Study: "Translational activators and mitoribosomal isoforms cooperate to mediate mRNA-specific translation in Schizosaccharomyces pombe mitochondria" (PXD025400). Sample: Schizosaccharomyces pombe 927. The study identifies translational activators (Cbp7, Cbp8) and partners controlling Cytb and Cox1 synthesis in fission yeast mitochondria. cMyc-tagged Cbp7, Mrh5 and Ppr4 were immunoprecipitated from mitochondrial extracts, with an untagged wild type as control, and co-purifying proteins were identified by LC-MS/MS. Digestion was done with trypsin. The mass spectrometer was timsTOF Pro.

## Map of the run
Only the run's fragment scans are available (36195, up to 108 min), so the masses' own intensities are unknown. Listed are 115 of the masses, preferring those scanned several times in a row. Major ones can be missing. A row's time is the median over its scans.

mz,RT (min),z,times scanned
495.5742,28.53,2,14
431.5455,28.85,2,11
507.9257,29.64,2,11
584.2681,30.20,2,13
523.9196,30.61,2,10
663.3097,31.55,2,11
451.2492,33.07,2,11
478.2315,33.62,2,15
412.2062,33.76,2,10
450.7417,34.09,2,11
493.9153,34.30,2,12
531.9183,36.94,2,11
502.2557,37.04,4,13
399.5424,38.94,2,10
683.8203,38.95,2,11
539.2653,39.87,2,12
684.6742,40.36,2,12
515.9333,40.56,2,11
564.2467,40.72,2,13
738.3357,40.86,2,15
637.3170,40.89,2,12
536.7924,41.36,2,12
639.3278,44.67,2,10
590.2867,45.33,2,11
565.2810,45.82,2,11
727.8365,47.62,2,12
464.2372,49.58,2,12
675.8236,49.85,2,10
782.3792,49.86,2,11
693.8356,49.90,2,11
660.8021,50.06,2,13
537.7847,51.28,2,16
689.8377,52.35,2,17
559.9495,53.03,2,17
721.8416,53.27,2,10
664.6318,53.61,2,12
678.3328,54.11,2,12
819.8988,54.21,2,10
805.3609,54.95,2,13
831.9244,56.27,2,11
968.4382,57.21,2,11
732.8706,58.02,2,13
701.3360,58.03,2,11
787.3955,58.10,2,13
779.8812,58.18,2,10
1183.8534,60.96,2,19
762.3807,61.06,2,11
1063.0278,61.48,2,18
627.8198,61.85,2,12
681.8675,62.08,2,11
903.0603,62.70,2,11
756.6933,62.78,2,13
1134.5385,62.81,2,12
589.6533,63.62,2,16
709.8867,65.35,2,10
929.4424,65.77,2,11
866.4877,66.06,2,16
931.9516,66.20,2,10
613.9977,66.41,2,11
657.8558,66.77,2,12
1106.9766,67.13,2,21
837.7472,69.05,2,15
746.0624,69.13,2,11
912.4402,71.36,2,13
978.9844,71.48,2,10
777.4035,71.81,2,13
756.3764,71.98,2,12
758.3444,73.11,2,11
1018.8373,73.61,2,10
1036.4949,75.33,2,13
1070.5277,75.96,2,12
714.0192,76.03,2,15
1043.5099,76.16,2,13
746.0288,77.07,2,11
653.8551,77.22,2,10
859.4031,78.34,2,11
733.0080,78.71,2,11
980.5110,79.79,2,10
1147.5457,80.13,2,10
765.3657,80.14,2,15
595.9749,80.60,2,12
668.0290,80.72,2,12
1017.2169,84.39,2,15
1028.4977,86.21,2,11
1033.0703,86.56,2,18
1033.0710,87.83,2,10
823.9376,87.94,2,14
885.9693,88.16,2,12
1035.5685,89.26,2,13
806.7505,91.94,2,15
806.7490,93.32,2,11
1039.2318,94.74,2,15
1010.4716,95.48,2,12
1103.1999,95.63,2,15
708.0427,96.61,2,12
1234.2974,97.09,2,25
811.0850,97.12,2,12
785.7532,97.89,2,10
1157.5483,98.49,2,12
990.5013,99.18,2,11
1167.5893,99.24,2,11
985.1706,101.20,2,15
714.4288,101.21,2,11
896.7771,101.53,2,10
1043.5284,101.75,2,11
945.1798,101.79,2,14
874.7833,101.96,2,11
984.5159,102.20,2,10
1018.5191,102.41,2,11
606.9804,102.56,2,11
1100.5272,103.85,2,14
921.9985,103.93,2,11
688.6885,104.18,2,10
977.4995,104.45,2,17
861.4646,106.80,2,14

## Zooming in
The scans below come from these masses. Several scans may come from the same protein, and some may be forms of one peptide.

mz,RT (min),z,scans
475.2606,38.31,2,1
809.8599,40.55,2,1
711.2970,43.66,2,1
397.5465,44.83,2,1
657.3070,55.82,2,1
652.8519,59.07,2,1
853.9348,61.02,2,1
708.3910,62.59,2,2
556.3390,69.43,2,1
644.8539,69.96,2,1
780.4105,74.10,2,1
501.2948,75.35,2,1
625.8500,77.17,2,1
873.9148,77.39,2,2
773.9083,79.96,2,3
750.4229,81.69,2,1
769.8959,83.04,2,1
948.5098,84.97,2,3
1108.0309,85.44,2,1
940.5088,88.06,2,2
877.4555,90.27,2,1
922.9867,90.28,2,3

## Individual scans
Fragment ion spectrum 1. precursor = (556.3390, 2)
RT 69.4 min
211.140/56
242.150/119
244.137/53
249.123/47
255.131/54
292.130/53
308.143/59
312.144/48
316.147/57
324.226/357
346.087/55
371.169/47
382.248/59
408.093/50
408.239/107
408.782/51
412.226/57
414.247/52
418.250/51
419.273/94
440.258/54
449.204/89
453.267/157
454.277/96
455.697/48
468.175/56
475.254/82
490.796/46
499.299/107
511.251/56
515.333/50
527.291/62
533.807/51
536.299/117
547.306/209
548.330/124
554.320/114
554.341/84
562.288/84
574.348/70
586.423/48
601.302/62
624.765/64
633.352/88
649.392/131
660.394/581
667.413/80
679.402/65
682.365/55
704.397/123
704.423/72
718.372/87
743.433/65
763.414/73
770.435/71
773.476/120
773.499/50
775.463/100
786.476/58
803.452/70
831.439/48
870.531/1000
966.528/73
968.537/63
Interpreted peaks:
  242.150 b2
  324.226 int. PLL
  490.796 y9-H2O++
  547.306 y5
  554.320 int. PLLET
  660.394 y6
  773.476 y7
  870.531 y8
Ranking:
1. LQPLLETIGK (prob. 90%)

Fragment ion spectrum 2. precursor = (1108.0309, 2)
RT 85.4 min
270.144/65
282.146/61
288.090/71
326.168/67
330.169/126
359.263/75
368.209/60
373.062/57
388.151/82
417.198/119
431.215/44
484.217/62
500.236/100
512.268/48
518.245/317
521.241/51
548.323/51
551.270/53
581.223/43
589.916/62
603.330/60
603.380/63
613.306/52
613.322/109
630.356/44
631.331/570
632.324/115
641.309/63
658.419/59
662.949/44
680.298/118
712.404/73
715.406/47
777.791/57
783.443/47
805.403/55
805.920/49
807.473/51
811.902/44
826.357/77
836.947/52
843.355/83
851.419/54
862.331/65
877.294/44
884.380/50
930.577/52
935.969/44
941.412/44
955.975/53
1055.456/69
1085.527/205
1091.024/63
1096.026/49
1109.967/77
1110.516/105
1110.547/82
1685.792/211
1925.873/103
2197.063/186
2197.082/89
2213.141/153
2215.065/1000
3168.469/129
Interpreted peaks:
  270.144 b3-H2O
  417.198 b4
  431.215 int. SELT
  512.268 b5-H2O
  603.330 a6
  613.322 b6-H2O
  631.331 b6
  680.298 y5
  843.355 y6
  1685.792 y13
  2215.065 prec
Ranking:
1. LSSELTPQQFQLYENFDR (prob. 90%)

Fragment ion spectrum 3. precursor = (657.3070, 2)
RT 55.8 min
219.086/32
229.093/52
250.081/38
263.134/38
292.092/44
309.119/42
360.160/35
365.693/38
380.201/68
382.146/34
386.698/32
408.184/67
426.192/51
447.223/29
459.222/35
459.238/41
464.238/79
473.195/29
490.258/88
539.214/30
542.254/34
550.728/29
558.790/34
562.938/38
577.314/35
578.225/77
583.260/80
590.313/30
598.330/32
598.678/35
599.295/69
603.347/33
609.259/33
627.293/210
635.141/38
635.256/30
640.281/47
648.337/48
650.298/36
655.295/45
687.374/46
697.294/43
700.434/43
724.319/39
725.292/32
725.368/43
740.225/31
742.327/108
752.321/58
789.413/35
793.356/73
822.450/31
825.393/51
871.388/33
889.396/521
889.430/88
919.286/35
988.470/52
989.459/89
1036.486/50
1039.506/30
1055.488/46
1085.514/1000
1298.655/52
Interpreted peaks:
  229.093 b2
  309.119 b3-NH3
  408.184 b4-NH3
  459.222 int. PVFD
  464.238 y4
  627.293 y5
  724.319 y6-H2O
  725.292 y6-NH3
  742.327 y6
  871.388 y7-H2O
  889.396 y7
  988.470 y8
  1085.514 y9
Ranking:
1. NNPVFDYTSEK (prob. 99%)

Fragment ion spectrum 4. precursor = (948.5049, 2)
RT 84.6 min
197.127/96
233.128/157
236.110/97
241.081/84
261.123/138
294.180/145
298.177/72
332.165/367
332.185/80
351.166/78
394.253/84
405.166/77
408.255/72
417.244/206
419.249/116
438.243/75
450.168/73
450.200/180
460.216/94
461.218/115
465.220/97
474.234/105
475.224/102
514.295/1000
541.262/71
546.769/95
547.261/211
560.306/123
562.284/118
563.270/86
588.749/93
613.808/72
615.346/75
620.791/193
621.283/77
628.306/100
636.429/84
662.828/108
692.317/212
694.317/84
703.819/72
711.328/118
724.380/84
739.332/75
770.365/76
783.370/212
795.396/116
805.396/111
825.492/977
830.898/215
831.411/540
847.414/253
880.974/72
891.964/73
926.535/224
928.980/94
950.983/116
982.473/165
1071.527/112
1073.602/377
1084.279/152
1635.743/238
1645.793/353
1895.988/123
Interpreted peaks:
  233.128 a2
  261.123 b2
  332.165 b3
  417.244 y4
  450.200 int. AQSY
  460.216 b4
  514.295 y5
  547.261 b5
  692.317 b6-H2O
  805.396 b7-H2O
  825.492 y8
  926.535 y9
  1071.527 b9
  1073.602 y10
Ranking:
1. M(ox)IAQSYIFTPTLPGVNK (prob. 99%)

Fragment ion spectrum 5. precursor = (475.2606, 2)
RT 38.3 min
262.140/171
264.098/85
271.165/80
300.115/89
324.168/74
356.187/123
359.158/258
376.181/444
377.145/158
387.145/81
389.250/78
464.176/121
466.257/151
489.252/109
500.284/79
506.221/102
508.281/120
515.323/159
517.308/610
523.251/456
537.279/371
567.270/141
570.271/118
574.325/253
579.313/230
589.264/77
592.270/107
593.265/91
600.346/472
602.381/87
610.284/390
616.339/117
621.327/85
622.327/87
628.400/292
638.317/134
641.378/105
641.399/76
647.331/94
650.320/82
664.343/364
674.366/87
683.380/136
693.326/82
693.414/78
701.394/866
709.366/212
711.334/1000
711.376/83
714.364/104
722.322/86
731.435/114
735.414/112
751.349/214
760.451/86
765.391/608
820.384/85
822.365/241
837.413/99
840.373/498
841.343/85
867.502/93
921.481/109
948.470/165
Interpreted peaks:
  389.250 y3
  466.257 prec-H2O++
  500.284 y4-NH3
  517.308 y4
  600.346 y5-CH4SO
  664.343 y5
  701.394 y6-CH4SO
  765.391 y6
Ranking:
1. ALTM(ox)QLTR (prob. 99%)

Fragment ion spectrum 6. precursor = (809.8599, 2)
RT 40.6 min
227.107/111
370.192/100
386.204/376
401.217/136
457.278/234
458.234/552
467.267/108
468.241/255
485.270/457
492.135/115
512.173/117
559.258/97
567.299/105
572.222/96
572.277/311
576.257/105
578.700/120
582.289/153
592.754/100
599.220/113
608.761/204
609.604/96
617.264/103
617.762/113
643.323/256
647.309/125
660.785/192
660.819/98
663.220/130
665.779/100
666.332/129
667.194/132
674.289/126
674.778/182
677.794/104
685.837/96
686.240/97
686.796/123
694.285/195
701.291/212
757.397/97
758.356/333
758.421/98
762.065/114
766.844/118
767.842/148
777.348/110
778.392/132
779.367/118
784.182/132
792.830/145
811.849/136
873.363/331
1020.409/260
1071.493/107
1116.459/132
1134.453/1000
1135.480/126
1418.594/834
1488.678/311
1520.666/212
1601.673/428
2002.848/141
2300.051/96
Interpreted peaks:
  386.204 b4
  401.217 y3
  457.278 a5
  458.234 y4
  467.267 b5-H2O
  468.241 b5-NH3
  485.270 b5
  572.277 y5
  582.289 b6-NH3
  617.264 y11++
  617.762 y11++ isotope
  643.323 y6
  665.779 y12-NH3++
  674.289 y12++
  701.291 y13-NH3++
  758.356 y7
  873.363 y8
  1020.409 y9
  1116.459 y10-H2O
  1134.453 y10
  1418.594 y13
Ranking:
1. SLANVNM(ox)DDANGPER (prob. 99%)

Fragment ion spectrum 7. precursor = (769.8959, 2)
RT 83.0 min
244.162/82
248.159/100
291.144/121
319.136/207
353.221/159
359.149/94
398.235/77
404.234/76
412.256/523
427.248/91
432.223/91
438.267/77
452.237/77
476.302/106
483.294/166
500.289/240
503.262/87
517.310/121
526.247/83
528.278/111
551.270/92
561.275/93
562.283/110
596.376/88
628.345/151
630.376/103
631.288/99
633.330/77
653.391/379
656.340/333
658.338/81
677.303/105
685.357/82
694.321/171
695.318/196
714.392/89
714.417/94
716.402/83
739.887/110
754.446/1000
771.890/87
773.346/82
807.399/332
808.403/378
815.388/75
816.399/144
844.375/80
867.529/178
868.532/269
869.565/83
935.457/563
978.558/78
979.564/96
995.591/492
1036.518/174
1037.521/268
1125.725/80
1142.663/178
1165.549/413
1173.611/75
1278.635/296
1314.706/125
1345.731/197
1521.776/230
Interpreted peaks:
  561.275 y4-H2O
  694.321 y5
  714.392 b6-H2O
  807.399 y6
  935.457 y7
  1036.518 y8
  1165.549 y9
  1278.635 y10
Ranking:
1. LFIETQLDQFER (prob. 99%)
Probable second peptide in the scan: LIGNFQLTGIAPAPK, 2+, precursor 770.45. Ions: y4 412.256, y5 483.294, y6 596.376, y8 754.446, y9 867.529, y10 995.591, y11 1142.663

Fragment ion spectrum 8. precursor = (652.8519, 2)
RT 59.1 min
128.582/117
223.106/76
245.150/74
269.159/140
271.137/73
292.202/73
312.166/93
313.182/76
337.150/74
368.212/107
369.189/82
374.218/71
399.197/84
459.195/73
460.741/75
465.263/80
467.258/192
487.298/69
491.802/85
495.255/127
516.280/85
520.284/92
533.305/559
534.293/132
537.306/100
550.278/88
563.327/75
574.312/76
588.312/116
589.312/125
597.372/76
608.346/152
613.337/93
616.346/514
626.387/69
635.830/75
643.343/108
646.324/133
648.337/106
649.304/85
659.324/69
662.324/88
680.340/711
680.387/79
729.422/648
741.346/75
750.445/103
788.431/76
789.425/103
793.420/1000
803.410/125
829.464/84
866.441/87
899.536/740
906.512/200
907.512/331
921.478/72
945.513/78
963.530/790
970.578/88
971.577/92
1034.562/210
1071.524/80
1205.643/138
Interpreted peaks:
  271.137 b3
  399.197 b5
  495.255 b6-NH3
  516.280 y5-NH3
  533.305 y5
  608.346 b7-NH3
  616.346 y6-CH4SO
  662.324 y6-H2O
  680.340 y6
  729.422 y7-CH4SO
  793.420 y7
  899.536 y9-CH4SO
  906.512 y8
  945.513 y9-H2O
  963.530 y9
  1034.562 y10
  1205.643 y12
Ranking:
1. VGNAGLLM(ox)SGLTR (prob. 99%)

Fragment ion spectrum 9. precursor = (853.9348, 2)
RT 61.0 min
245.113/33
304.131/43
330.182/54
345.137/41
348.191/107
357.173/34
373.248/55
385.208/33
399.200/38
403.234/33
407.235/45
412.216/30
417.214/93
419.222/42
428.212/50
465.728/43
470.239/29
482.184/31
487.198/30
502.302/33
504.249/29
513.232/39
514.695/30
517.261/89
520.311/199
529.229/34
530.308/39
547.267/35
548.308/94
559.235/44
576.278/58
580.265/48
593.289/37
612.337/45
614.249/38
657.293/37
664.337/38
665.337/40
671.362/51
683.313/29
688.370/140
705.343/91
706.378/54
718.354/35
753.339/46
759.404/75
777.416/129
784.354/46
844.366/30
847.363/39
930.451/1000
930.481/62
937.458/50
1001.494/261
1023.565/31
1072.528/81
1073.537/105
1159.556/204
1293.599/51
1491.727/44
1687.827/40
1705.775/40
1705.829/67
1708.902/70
Interpreted peaks:
  330.182 b3-H2O
  348.191 b3
  417.214 b4-H2O
  465.728 y9++
  520.311 a5
  547.267 y5
  548.308 b5
  688.370 b7-H2O
  705.343 y7
  706.378 b7
  759.404 b8-H2O
  777.416 b8
  930.451 y9
  1001.494 y10
  1072.528 y11
  1073.537 y11 isotope
  1159.556 y12
Ranking:
1. IFSSLSAAPQGTDDAVK (prob. 90%)

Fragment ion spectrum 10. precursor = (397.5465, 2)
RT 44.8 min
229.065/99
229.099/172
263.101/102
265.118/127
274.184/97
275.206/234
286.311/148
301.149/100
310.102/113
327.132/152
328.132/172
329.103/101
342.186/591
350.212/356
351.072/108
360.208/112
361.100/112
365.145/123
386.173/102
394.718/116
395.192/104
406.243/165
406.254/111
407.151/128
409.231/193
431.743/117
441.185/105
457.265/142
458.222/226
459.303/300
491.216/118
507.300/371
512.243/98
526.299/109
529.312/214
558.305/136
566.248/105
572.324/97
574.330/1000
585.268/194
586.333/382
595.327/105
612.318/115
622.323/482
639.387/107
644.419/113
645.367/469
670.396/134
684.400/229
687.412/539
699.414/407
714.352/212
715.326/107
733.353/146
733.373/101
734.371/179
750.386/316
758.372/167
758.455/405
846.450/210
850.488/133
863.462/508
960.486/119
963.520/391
Interpreted peaks: -
Ranking: unknown

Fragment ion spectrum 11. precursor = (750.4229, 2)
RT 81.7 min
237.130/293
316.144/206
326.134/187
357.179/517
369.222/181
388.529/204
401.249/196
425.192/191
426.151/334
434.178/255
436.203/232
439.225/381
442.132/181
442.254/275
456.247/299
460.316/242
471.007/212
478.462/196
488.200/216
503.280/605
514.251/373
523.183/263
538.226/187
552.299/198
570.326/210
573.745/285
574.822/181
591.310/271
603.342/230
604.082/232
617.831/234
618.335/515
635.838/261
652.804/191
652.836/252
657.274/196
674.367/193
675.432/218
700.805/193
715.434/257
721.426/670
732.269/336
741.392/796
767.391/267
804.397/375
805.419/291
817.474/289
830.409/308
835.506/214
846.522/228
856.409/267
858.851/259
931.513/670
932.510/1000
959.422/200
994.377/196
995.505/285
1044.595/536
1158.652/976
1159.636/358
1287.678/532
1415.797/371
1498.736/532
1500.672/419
Interpreted peaks:
  357.179 int. IEN
  439.225 b4-NH3
  456.247 b4
  503.280 y4
  552.299 b5-NH3
  635.838 y11-NH3++
  715.434 y6
  767.391 b7-H2O
  931.513 y8
  1044.595 y9
  1158.652 y10
  1287.678 y11
Ranking:
1. VIENLDTLVNLEK (prob. 99%)

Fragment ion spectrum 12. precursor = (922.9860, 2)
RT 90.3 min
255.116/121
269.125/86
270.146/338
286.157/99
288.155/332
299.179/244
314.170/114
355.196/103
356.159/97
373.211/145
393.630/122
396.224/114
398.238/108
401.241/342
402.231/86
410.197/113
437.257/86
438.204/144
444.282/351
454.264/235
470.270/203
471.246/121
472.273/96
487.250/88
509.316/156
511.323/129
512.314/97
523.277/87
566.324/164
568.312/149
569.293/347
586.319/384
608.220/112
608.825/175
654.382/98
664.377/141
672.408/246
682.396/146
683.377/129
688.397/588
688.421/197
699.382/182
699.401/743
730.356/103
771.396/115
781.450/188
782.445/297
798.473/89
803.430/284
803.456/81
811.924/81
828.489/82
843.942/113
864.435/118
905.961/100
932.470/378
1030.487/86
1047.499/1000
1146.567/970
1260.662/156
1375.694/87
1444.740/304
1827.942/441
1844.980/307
Interpreted peaks:
  270.146 b3-H2O
  288.155 b3
  398.238 int. VIAN
  401.241 b4
  444.282 a5
  454.264 b5-H2O
  472.273 b5
  512.314 y4-H2O
  568.312 b6-H2O
  569.293 b6-NH3
  586.319 b6
  688.397 y6
  699.401 b7
  781.450 b8-NH3
  798.473 b8
  803.430 y7
  932.470 y8
  1030.487 y9-NH3
  1047.499 y9
  1146.567 y10
  1444.740 y13
Ranking:
1. TSVIANLVDEDTGELIR (prob. 99%)

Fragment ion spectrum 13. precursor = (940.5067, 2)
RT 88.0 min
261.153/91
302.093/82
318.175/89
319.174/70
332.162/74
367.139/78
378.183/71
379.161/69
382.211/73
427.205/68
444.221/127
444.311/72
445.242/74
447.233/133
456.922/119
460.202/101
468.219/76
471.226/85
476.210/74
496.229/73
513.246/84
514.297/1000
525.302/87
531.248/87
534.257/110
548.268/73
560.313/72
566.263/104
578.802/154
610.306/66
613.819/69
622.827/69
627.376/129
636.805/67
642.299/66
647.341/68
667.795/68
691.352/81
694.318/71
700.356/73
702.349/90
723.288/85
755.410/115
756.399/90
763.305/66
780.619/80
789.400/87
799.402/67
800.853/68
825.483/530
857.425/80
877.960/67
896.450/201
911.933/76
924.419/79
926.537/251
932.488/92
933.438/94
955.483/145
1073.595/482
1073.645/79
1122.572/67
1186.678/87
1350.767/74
Against scan 4, the neutral mass is about 16.00 Da lighter. Recurring here: that scan's y5, y8, y9 and y10. Moved by the same mass: that scan's b4 to 444.221.
Interpreted peaks:
  261.153 y2
  379.161 int. QSY
  427.205 b4-NH3
  444.221 b4
  513.246 b5-H2O
  514.297 y5
  627.376 y6
  694.318 b6
  789.400 b7-H2O
  825.483 y8
  926.537 y9
  1073.595 y10
  1186.678 y11
Ranking:
1. MIAQSYIFTPTLPGVNK (prob. 99%)

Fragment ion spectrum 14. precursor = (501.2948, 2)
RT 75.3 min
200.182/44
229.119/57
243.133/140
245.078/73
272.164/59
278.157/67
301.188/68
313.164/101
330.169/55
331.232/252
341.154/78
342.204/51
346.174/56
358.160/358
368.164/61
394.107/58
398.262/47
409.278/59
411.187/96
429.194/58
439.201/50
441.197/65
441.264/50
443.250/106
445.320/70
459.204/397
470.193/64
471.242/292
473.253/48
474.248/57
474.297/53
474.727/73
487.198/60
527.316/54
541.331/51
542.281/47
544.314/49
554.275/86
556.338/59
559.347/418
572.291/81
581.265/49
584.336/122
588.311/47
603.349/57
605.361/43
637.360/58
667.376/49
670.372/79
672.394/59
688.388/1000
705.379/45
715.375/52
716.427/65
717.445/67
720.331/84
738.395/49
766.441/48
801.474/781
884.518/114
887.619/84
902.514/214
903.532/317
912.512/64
Interpreted peaks:
  229.119 int. DI
  243.133 int. IE
  245.078 int. ED
  331.232 y3
  342.204 int. DIL
  358.160 int. IED
  443.250 b4
  471.242 int. IEDI
  541.331 y5-H2O
  559.347 y5
  670.372 y6-H2O
  688.388 y6
  766.441 b7-H2O
  801.474 y7
  884.518 y8-H2O
  902.514 y8
Ranking:
1. VTIEDILAK (prob. 99%)

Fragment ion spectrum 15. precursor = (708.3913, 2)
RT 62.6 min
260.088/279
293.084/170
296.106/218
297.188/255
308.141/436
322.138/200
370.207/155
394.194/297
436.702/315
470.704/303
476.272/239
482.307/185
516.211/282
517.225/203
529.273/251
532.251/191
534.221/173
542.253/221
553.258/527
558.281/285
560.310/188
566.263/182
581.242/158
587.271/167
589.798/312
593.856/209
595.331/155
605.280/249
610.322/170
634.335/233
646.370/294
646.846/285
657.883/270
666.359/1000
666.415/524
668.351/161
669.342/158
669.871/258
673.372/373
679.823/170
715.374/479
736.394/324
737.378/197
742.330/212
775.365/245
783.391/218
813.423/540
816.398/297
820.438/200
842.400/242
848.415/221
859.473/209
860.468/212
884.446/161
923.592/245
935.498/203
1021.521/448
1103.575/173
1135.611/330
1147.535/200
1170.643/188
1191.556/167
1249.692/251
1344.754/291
Interpreted peaks:
  476.272 y4
  634.335 y6
  820.438 y8
  1021.521 y10
  1344.754 y13
Ranking:
1. APLISNSVSASLEK (prob. 90%)

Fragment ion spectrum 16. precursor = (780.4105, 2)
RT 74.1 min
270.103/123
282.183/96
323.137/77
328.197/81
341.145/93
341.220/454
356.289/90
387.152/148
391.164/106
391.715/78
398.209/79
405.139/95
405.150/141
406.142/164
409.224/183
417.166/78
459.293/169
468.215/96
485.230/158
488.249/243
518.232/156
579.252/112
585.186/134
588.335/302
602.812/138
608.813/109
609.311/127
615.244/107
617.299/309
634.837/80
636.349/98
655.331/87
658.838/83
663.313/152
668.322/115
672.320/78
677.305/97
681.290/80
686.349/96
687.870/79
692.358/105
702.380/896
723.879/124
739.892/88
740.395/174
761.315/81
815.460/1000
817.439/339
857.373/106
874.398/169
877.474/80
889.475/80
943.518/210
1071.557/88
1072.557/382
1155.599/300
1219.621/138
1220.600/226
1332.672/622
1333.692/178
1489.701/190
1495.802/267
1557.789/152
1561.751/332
Interpreted peaks:
  328.197 y3-H2O
  341.220 b3
  459.293 y4
  488.249 b4
  518.232 int. LM(ox)EQ
  588.335 y5
  617.299 b5
  702.380 y6
  815.460 y7
  943.518 y8
  1072.557 y9
  1155.599 y10-CH4SO
  1219.621 y10
  1332.672 y11
Ranking:
1. NLLM(ox)EQLNELQAK (prob. 99%)

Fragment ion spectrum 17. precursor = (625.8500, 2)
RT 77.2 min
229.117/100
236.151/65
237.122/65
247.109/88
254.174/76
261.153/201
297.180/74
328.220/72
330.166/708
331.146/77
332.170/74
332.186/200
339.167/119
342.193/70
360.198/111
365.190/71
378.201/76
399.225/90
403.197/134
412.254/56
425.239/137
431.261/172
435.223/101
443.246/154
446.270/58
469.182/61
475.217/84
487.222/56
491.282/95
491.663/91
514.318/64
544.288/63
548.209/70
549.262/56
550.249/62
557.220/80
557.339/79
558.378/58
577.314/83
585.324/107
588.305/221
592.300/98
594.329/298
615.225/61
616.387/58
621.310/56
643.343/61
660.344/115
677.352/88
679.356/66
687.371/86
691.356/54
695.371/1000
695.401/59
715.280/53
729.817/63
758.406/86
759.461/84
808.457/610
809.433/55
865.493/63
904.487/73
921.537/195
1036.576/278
Interpreted peaks:
  229.117 int. LD
  261.153 y2
  328.220 int. IIT
  330.166 b3
  332.186 y3
  378.201 int. ITY
  425.239 b4-H2O
  431.261 y4
  435.223 int. TYVA
  443.246 b4
  491.282 int. IITY
  594.329 y5
  677.352 y6-H2O
  695.371 y6
  808.457 y7
  921.537 y8
  1036.576 y9
Ranking:
1. TLDIITYVANK (prob. 99%)

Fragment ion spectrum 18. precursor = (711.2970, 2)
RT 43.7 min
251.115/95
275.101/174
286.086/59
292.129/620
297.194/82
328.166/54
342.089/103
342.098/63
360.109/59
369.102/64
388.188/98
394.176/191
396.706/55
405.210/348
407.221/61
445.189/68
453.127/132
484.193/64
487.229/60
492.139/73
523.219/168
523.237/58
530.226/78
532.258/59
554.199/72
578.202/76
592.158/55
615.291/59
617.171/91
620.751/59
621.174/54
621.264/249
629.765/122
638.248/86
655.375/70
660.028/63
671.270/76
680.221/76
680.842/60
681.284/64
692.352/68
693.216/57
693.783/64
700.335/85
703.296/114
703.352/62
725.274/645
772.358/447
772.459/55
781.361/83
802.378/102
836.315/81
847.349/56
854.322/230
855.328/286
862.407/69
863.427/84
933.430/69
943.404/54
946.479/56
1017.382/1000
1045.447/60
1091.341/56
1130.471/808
Interpreted peaks:
  275.101 b2-NH3
  292.129 b2
  388.188 b3-NH3
  394.176 y3
  405.210 b3
  492.139 int. SDEC(cam)
  523.219 y4
  629.765 y10++
  638.248 y5
  725.274 y6
  836.315 y7-H2O
  854.322 y7
  1017.382 y8
  1130.471 y9
Ranking:
1. YQLYESDEC(cam)SK (prob. 99%)

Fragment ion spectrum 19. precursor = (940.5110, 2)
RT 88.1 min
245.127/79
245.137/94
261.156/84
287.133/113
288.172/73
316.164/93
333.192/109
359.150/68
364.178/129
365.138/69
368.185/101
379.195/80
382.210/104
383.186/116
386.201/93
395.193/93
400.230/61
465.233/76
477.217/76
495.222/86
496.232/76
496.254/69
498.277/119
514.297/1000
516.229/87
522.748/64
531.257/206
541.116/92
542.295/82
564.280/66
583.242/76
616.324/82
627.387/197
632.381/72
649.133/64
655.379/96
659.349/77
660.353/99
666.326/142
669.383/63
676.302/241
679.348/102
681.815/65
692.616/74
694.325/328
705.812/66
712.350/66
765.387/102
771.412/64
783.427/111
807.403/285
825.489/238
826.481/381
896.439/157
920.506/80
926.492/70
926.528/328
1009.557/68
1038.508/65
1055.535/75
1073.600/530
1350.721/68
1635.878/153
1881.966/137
The same precursor as scan 13 and at about the same time. Shared peaks include that scan's b6, y2, y5, y6, y8, y9 and y10.
Interpreted peaks:
  245.127 b2
  261.156 y2
  287.133 int. AQS
  288.172 a3
  316.164 b3
  514.297 y5
  531.257 b5
  627.387 y6
  666.326 a6
  676.302 b6-H2O
  694.325 b6
  807.403 b7
  825.489 y8
  926.528 y9
  1038.508 b9-NH3
  1055.535 b9
  1073.600 y10
  1635.878 y15
Ranking:
1. MIAQSYIFTPTLPGVNK (prob. 99%)

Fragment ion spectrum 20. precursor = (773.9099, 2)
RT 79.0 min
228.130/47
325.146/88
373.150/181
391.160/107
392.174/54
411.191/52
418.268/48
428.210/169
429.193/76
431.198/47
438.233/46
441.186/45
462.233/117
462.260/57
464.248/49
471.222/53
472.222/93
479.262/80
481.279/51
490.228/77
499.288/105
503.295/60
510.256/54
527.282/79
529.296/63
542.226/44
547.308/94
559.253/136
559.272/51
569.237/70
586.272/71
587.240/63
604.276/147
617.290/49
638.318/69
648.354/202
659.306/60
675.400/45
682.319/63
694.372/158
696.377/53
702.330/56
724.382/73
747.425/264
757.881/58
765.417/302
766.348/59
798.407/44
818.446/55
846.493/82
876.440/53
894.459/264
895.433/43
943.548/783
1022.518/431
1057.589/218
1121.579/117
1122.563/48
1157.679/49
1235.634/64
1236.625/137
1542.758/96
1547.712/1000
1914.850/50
Interpreted peaks:
  373.150 b3-H2O
  391.160 b3
  462.233 a4
  462.260 y4
  472.222 b4-H2O
  490.228 b4
  529.296 y10++
  586.272 b5-H2O
  587.240 b5-NH3
  604.276 b5
  648.354 y6
  747.425 y7
  846.493 y8
  943.548 y9
  1057.589 y10
Ranking:
1. EFNVNPVVSVDSLK (prob. 99%)
Probable second peptide in the scan: EAINVQEAFETVAK, 2+, precursor 774.90. Ions: y4 418.268, b5 527.282, y5 547.308, y6 694.372, y7 765.417, y8 894.459, y9 1022.518, y10 1121.579, y11 1235.634

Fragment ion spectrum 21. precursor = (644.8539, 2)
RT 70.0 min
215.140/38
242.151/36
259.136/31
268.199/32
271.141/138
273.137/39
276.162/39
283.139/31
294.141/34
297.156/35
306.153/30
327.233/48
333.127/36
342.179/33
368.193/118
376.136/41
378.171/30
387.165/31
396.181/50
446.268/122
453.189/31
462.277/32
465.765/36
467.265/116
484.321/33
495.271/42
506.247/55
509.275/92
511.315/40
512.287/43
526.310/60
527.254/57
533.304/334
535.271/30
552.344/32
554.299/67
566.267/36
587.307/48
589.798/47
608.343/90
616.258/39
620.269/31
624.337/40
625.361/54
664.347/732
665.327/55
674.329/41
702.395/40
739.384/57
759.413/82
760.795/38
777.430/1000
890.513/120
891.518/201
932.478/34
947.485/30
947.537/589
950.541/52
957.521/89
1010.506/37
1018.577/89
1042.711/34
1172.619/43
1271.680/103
Relative to scan 8, the neutral mass is about 16.00 Da lighter. Shared peaks include scan 8's b3 and y5. Shifted by that mass: that scan's y6 to 664.347, y7 to 777.430, y8 to 890.513, y9 to 947.537, y10 to 1018.577.
Interpreted peaks:
  215.140 int. LT
  242.151 int. AGL
  259.136 y2-NH3
  271.141 b3
  276.162 y2
  342.179 b4
  446.268 y4
  465.765 y9-NH3++
  512.287 b6
  533.304 y5
  608.343 b7-NH3
  625.361 b7
  664.347 y6
  739.384 b8-NH3
  759.413 y7-H2O
  777.430 y7
  890.513 y8
  947.537 y9
  1018.577 y10
  1172.619 y12-NH3
Ranking:
1. VGNAGLLMSGLTR (prob. 99%)

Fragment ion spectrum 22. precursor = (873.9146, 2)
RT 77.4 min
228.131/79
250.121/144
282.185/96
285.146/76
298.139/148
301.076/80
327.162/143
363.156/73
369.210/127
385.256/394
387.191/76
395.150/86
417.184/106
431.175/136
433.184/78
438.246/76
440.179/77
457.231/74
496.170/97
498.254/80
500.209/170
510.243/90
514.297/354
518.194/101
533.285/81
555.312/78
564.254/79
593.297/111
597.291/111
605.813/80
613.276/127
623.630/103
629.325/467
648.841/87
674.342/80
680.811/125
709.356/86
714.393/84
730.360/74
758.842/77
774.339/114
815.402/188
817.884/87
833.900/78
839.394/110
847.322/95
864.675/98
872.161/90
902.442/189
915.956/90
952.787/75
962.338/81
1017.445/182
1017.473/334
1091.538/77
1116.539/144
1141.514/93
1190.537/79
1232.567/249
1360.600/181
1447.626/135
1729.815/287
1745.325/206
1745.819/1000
Interpreted peaks:
  282.185 b3-H2O
  369.210 b4-H2O
  385.256 y3
  431.175 int. VSED
  498.254 b5-H2O
  514.297 y4
  613.276 b6-H2O
  629.325 y5
  680.811 y11++
  730.360 b7
  815.402 y6
  902.442 y7
  1017.473 y8
  1116.539 y9
  1360.600 y11
  1447.626 y12
Ranking:
1. ISVSEDVDSWDEPLR (prob. 99%)

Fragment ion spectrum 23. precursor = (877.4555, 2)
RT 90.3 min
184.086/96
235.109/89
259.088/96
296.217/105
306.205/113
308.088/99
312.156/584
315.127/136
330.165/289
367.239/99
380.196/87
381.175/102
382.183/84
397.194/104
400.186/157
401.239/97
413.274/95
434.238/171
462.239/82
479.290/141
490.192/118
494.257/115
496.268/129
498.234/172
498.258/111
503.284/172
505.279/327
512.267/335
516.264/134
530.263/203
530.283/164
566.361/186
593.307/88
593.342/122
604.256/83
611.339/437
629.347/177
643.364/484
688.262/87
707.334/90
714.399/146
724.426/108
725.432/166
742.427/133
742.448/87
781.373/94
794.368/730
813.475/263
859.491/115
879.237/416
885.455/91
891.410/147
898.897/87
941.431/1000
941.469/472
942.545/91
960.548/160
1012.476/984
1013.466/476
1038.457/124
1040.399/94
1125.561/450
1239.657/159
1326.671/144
Interpreted peaks:
  235.109 int. FS
  312.156 b3-H2O
  330.165 b3
  413.274 int. VSLL
  434.238 y3
  498.234 y9-NH3++
  498.258 b5-H2O
  505.279 y4
  516.264 b5
  611.339 b6-H2O
  629.347 b6
  707.334 y6
  724.426 b7-H2O
  742.427 b7
  794.368 y7
  813.475 b8
  941.431 y8
  942.545 b9-H2O
  960.548 b9
  1012.476 y9
  1125.561 y10
Ranking:
1. VTEVSLLAFSDSATWK (prob. 99%)

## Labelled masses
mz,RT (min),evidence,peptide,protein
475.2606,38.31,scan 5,ALTM(ox)QLTR,SPAC56E4.07
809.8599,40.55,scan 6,SLANVNM(ox)DDANGPER,SPCC663.15c
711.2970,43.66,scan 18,YQLYESDEC(cam)SK,exg1
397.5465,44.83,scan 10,unknown,-
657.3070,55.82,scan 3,NNPVFDYTSEK,exg1
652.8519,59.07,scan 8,VGNAGLLM(ox)SGLTR,SPCC663.15c
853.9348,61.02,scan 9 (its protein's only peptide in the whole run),IFSSLSAAPQGTDDAVK,los1 (rests on one peptide)
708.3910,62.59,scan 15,APLISNSVSASLEK,not1
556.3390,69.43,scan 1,LQPLLETIGK,SPCC663.15c
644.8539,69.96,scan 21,VGNAGLLMSGLTR,SPCC663.15c
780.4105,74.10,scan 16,NLLM(ox)EQLNELQAK,SPCC663.15c
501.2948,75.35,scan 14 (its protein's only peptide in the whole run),VTIEDILAK,SPAC24H6.02c (rests on one peptide)
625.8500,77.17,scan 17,TLDIITYVANK,exg1
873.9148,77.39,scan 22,ISVSEDVDSWDEPLR,SPCC663.15c
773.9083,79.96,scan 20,EFNVNPVVSVDSLK,not1
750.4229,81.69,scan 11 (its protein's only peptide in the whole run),VIENLDTLVNLEK,sds22 (rests on one peptide)
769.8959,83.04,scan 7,LFIETQLDQFER,exg1
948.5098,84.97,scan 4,M(ox)IAQSYIFTPTLPGVNK,SPCC663.15c
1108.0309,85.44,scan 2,LSSELTPQQFQLYENFDR,not1
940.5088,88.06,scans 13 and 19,MIAQSYIFTPTLPGVNK,SPCC663.15c
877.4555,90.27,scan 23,VTEVSLLAFSDSATWK,SPAC56E4.07
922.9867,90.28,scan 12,TSVIANLVDEDTGELIR,SPAC56E4.07

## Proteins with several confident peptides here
- Scans 1, 4, 6, 8, 13, 16, 19, 21 and 22: 6 peptides of Uncharacterized protein C663.15c (SPCC663.15c, O74521). These scans cover residues 50-66, 76-85, 159-173, 202-216, 275-287 and 654-666 of its 678 residues.
- Scans 2, 15 and 20: 3 peptides of General negative regulator of transcription subunit 1 (not1, P87112). These scans cover residues 383-396, 1299-1316 and 1880-1893 of its 2100 residues.
- Scans 3, 7, 17 and 18: 4 peptides of Glucan 1,3-beta-glucosidase 1 (exg1, Q9URU6). These scans cover residues 28-38, 185-195, 275-285 and 353-364 of its 407 residues.
- Scans 5, 12 and 23: 3 peptides of Uncharacterized N-acetyltransferase C56E4.07 (SPAC56E4.07, O14195). These scans cover residues 23-38, 51-58 and 202-218 of its 235 residues.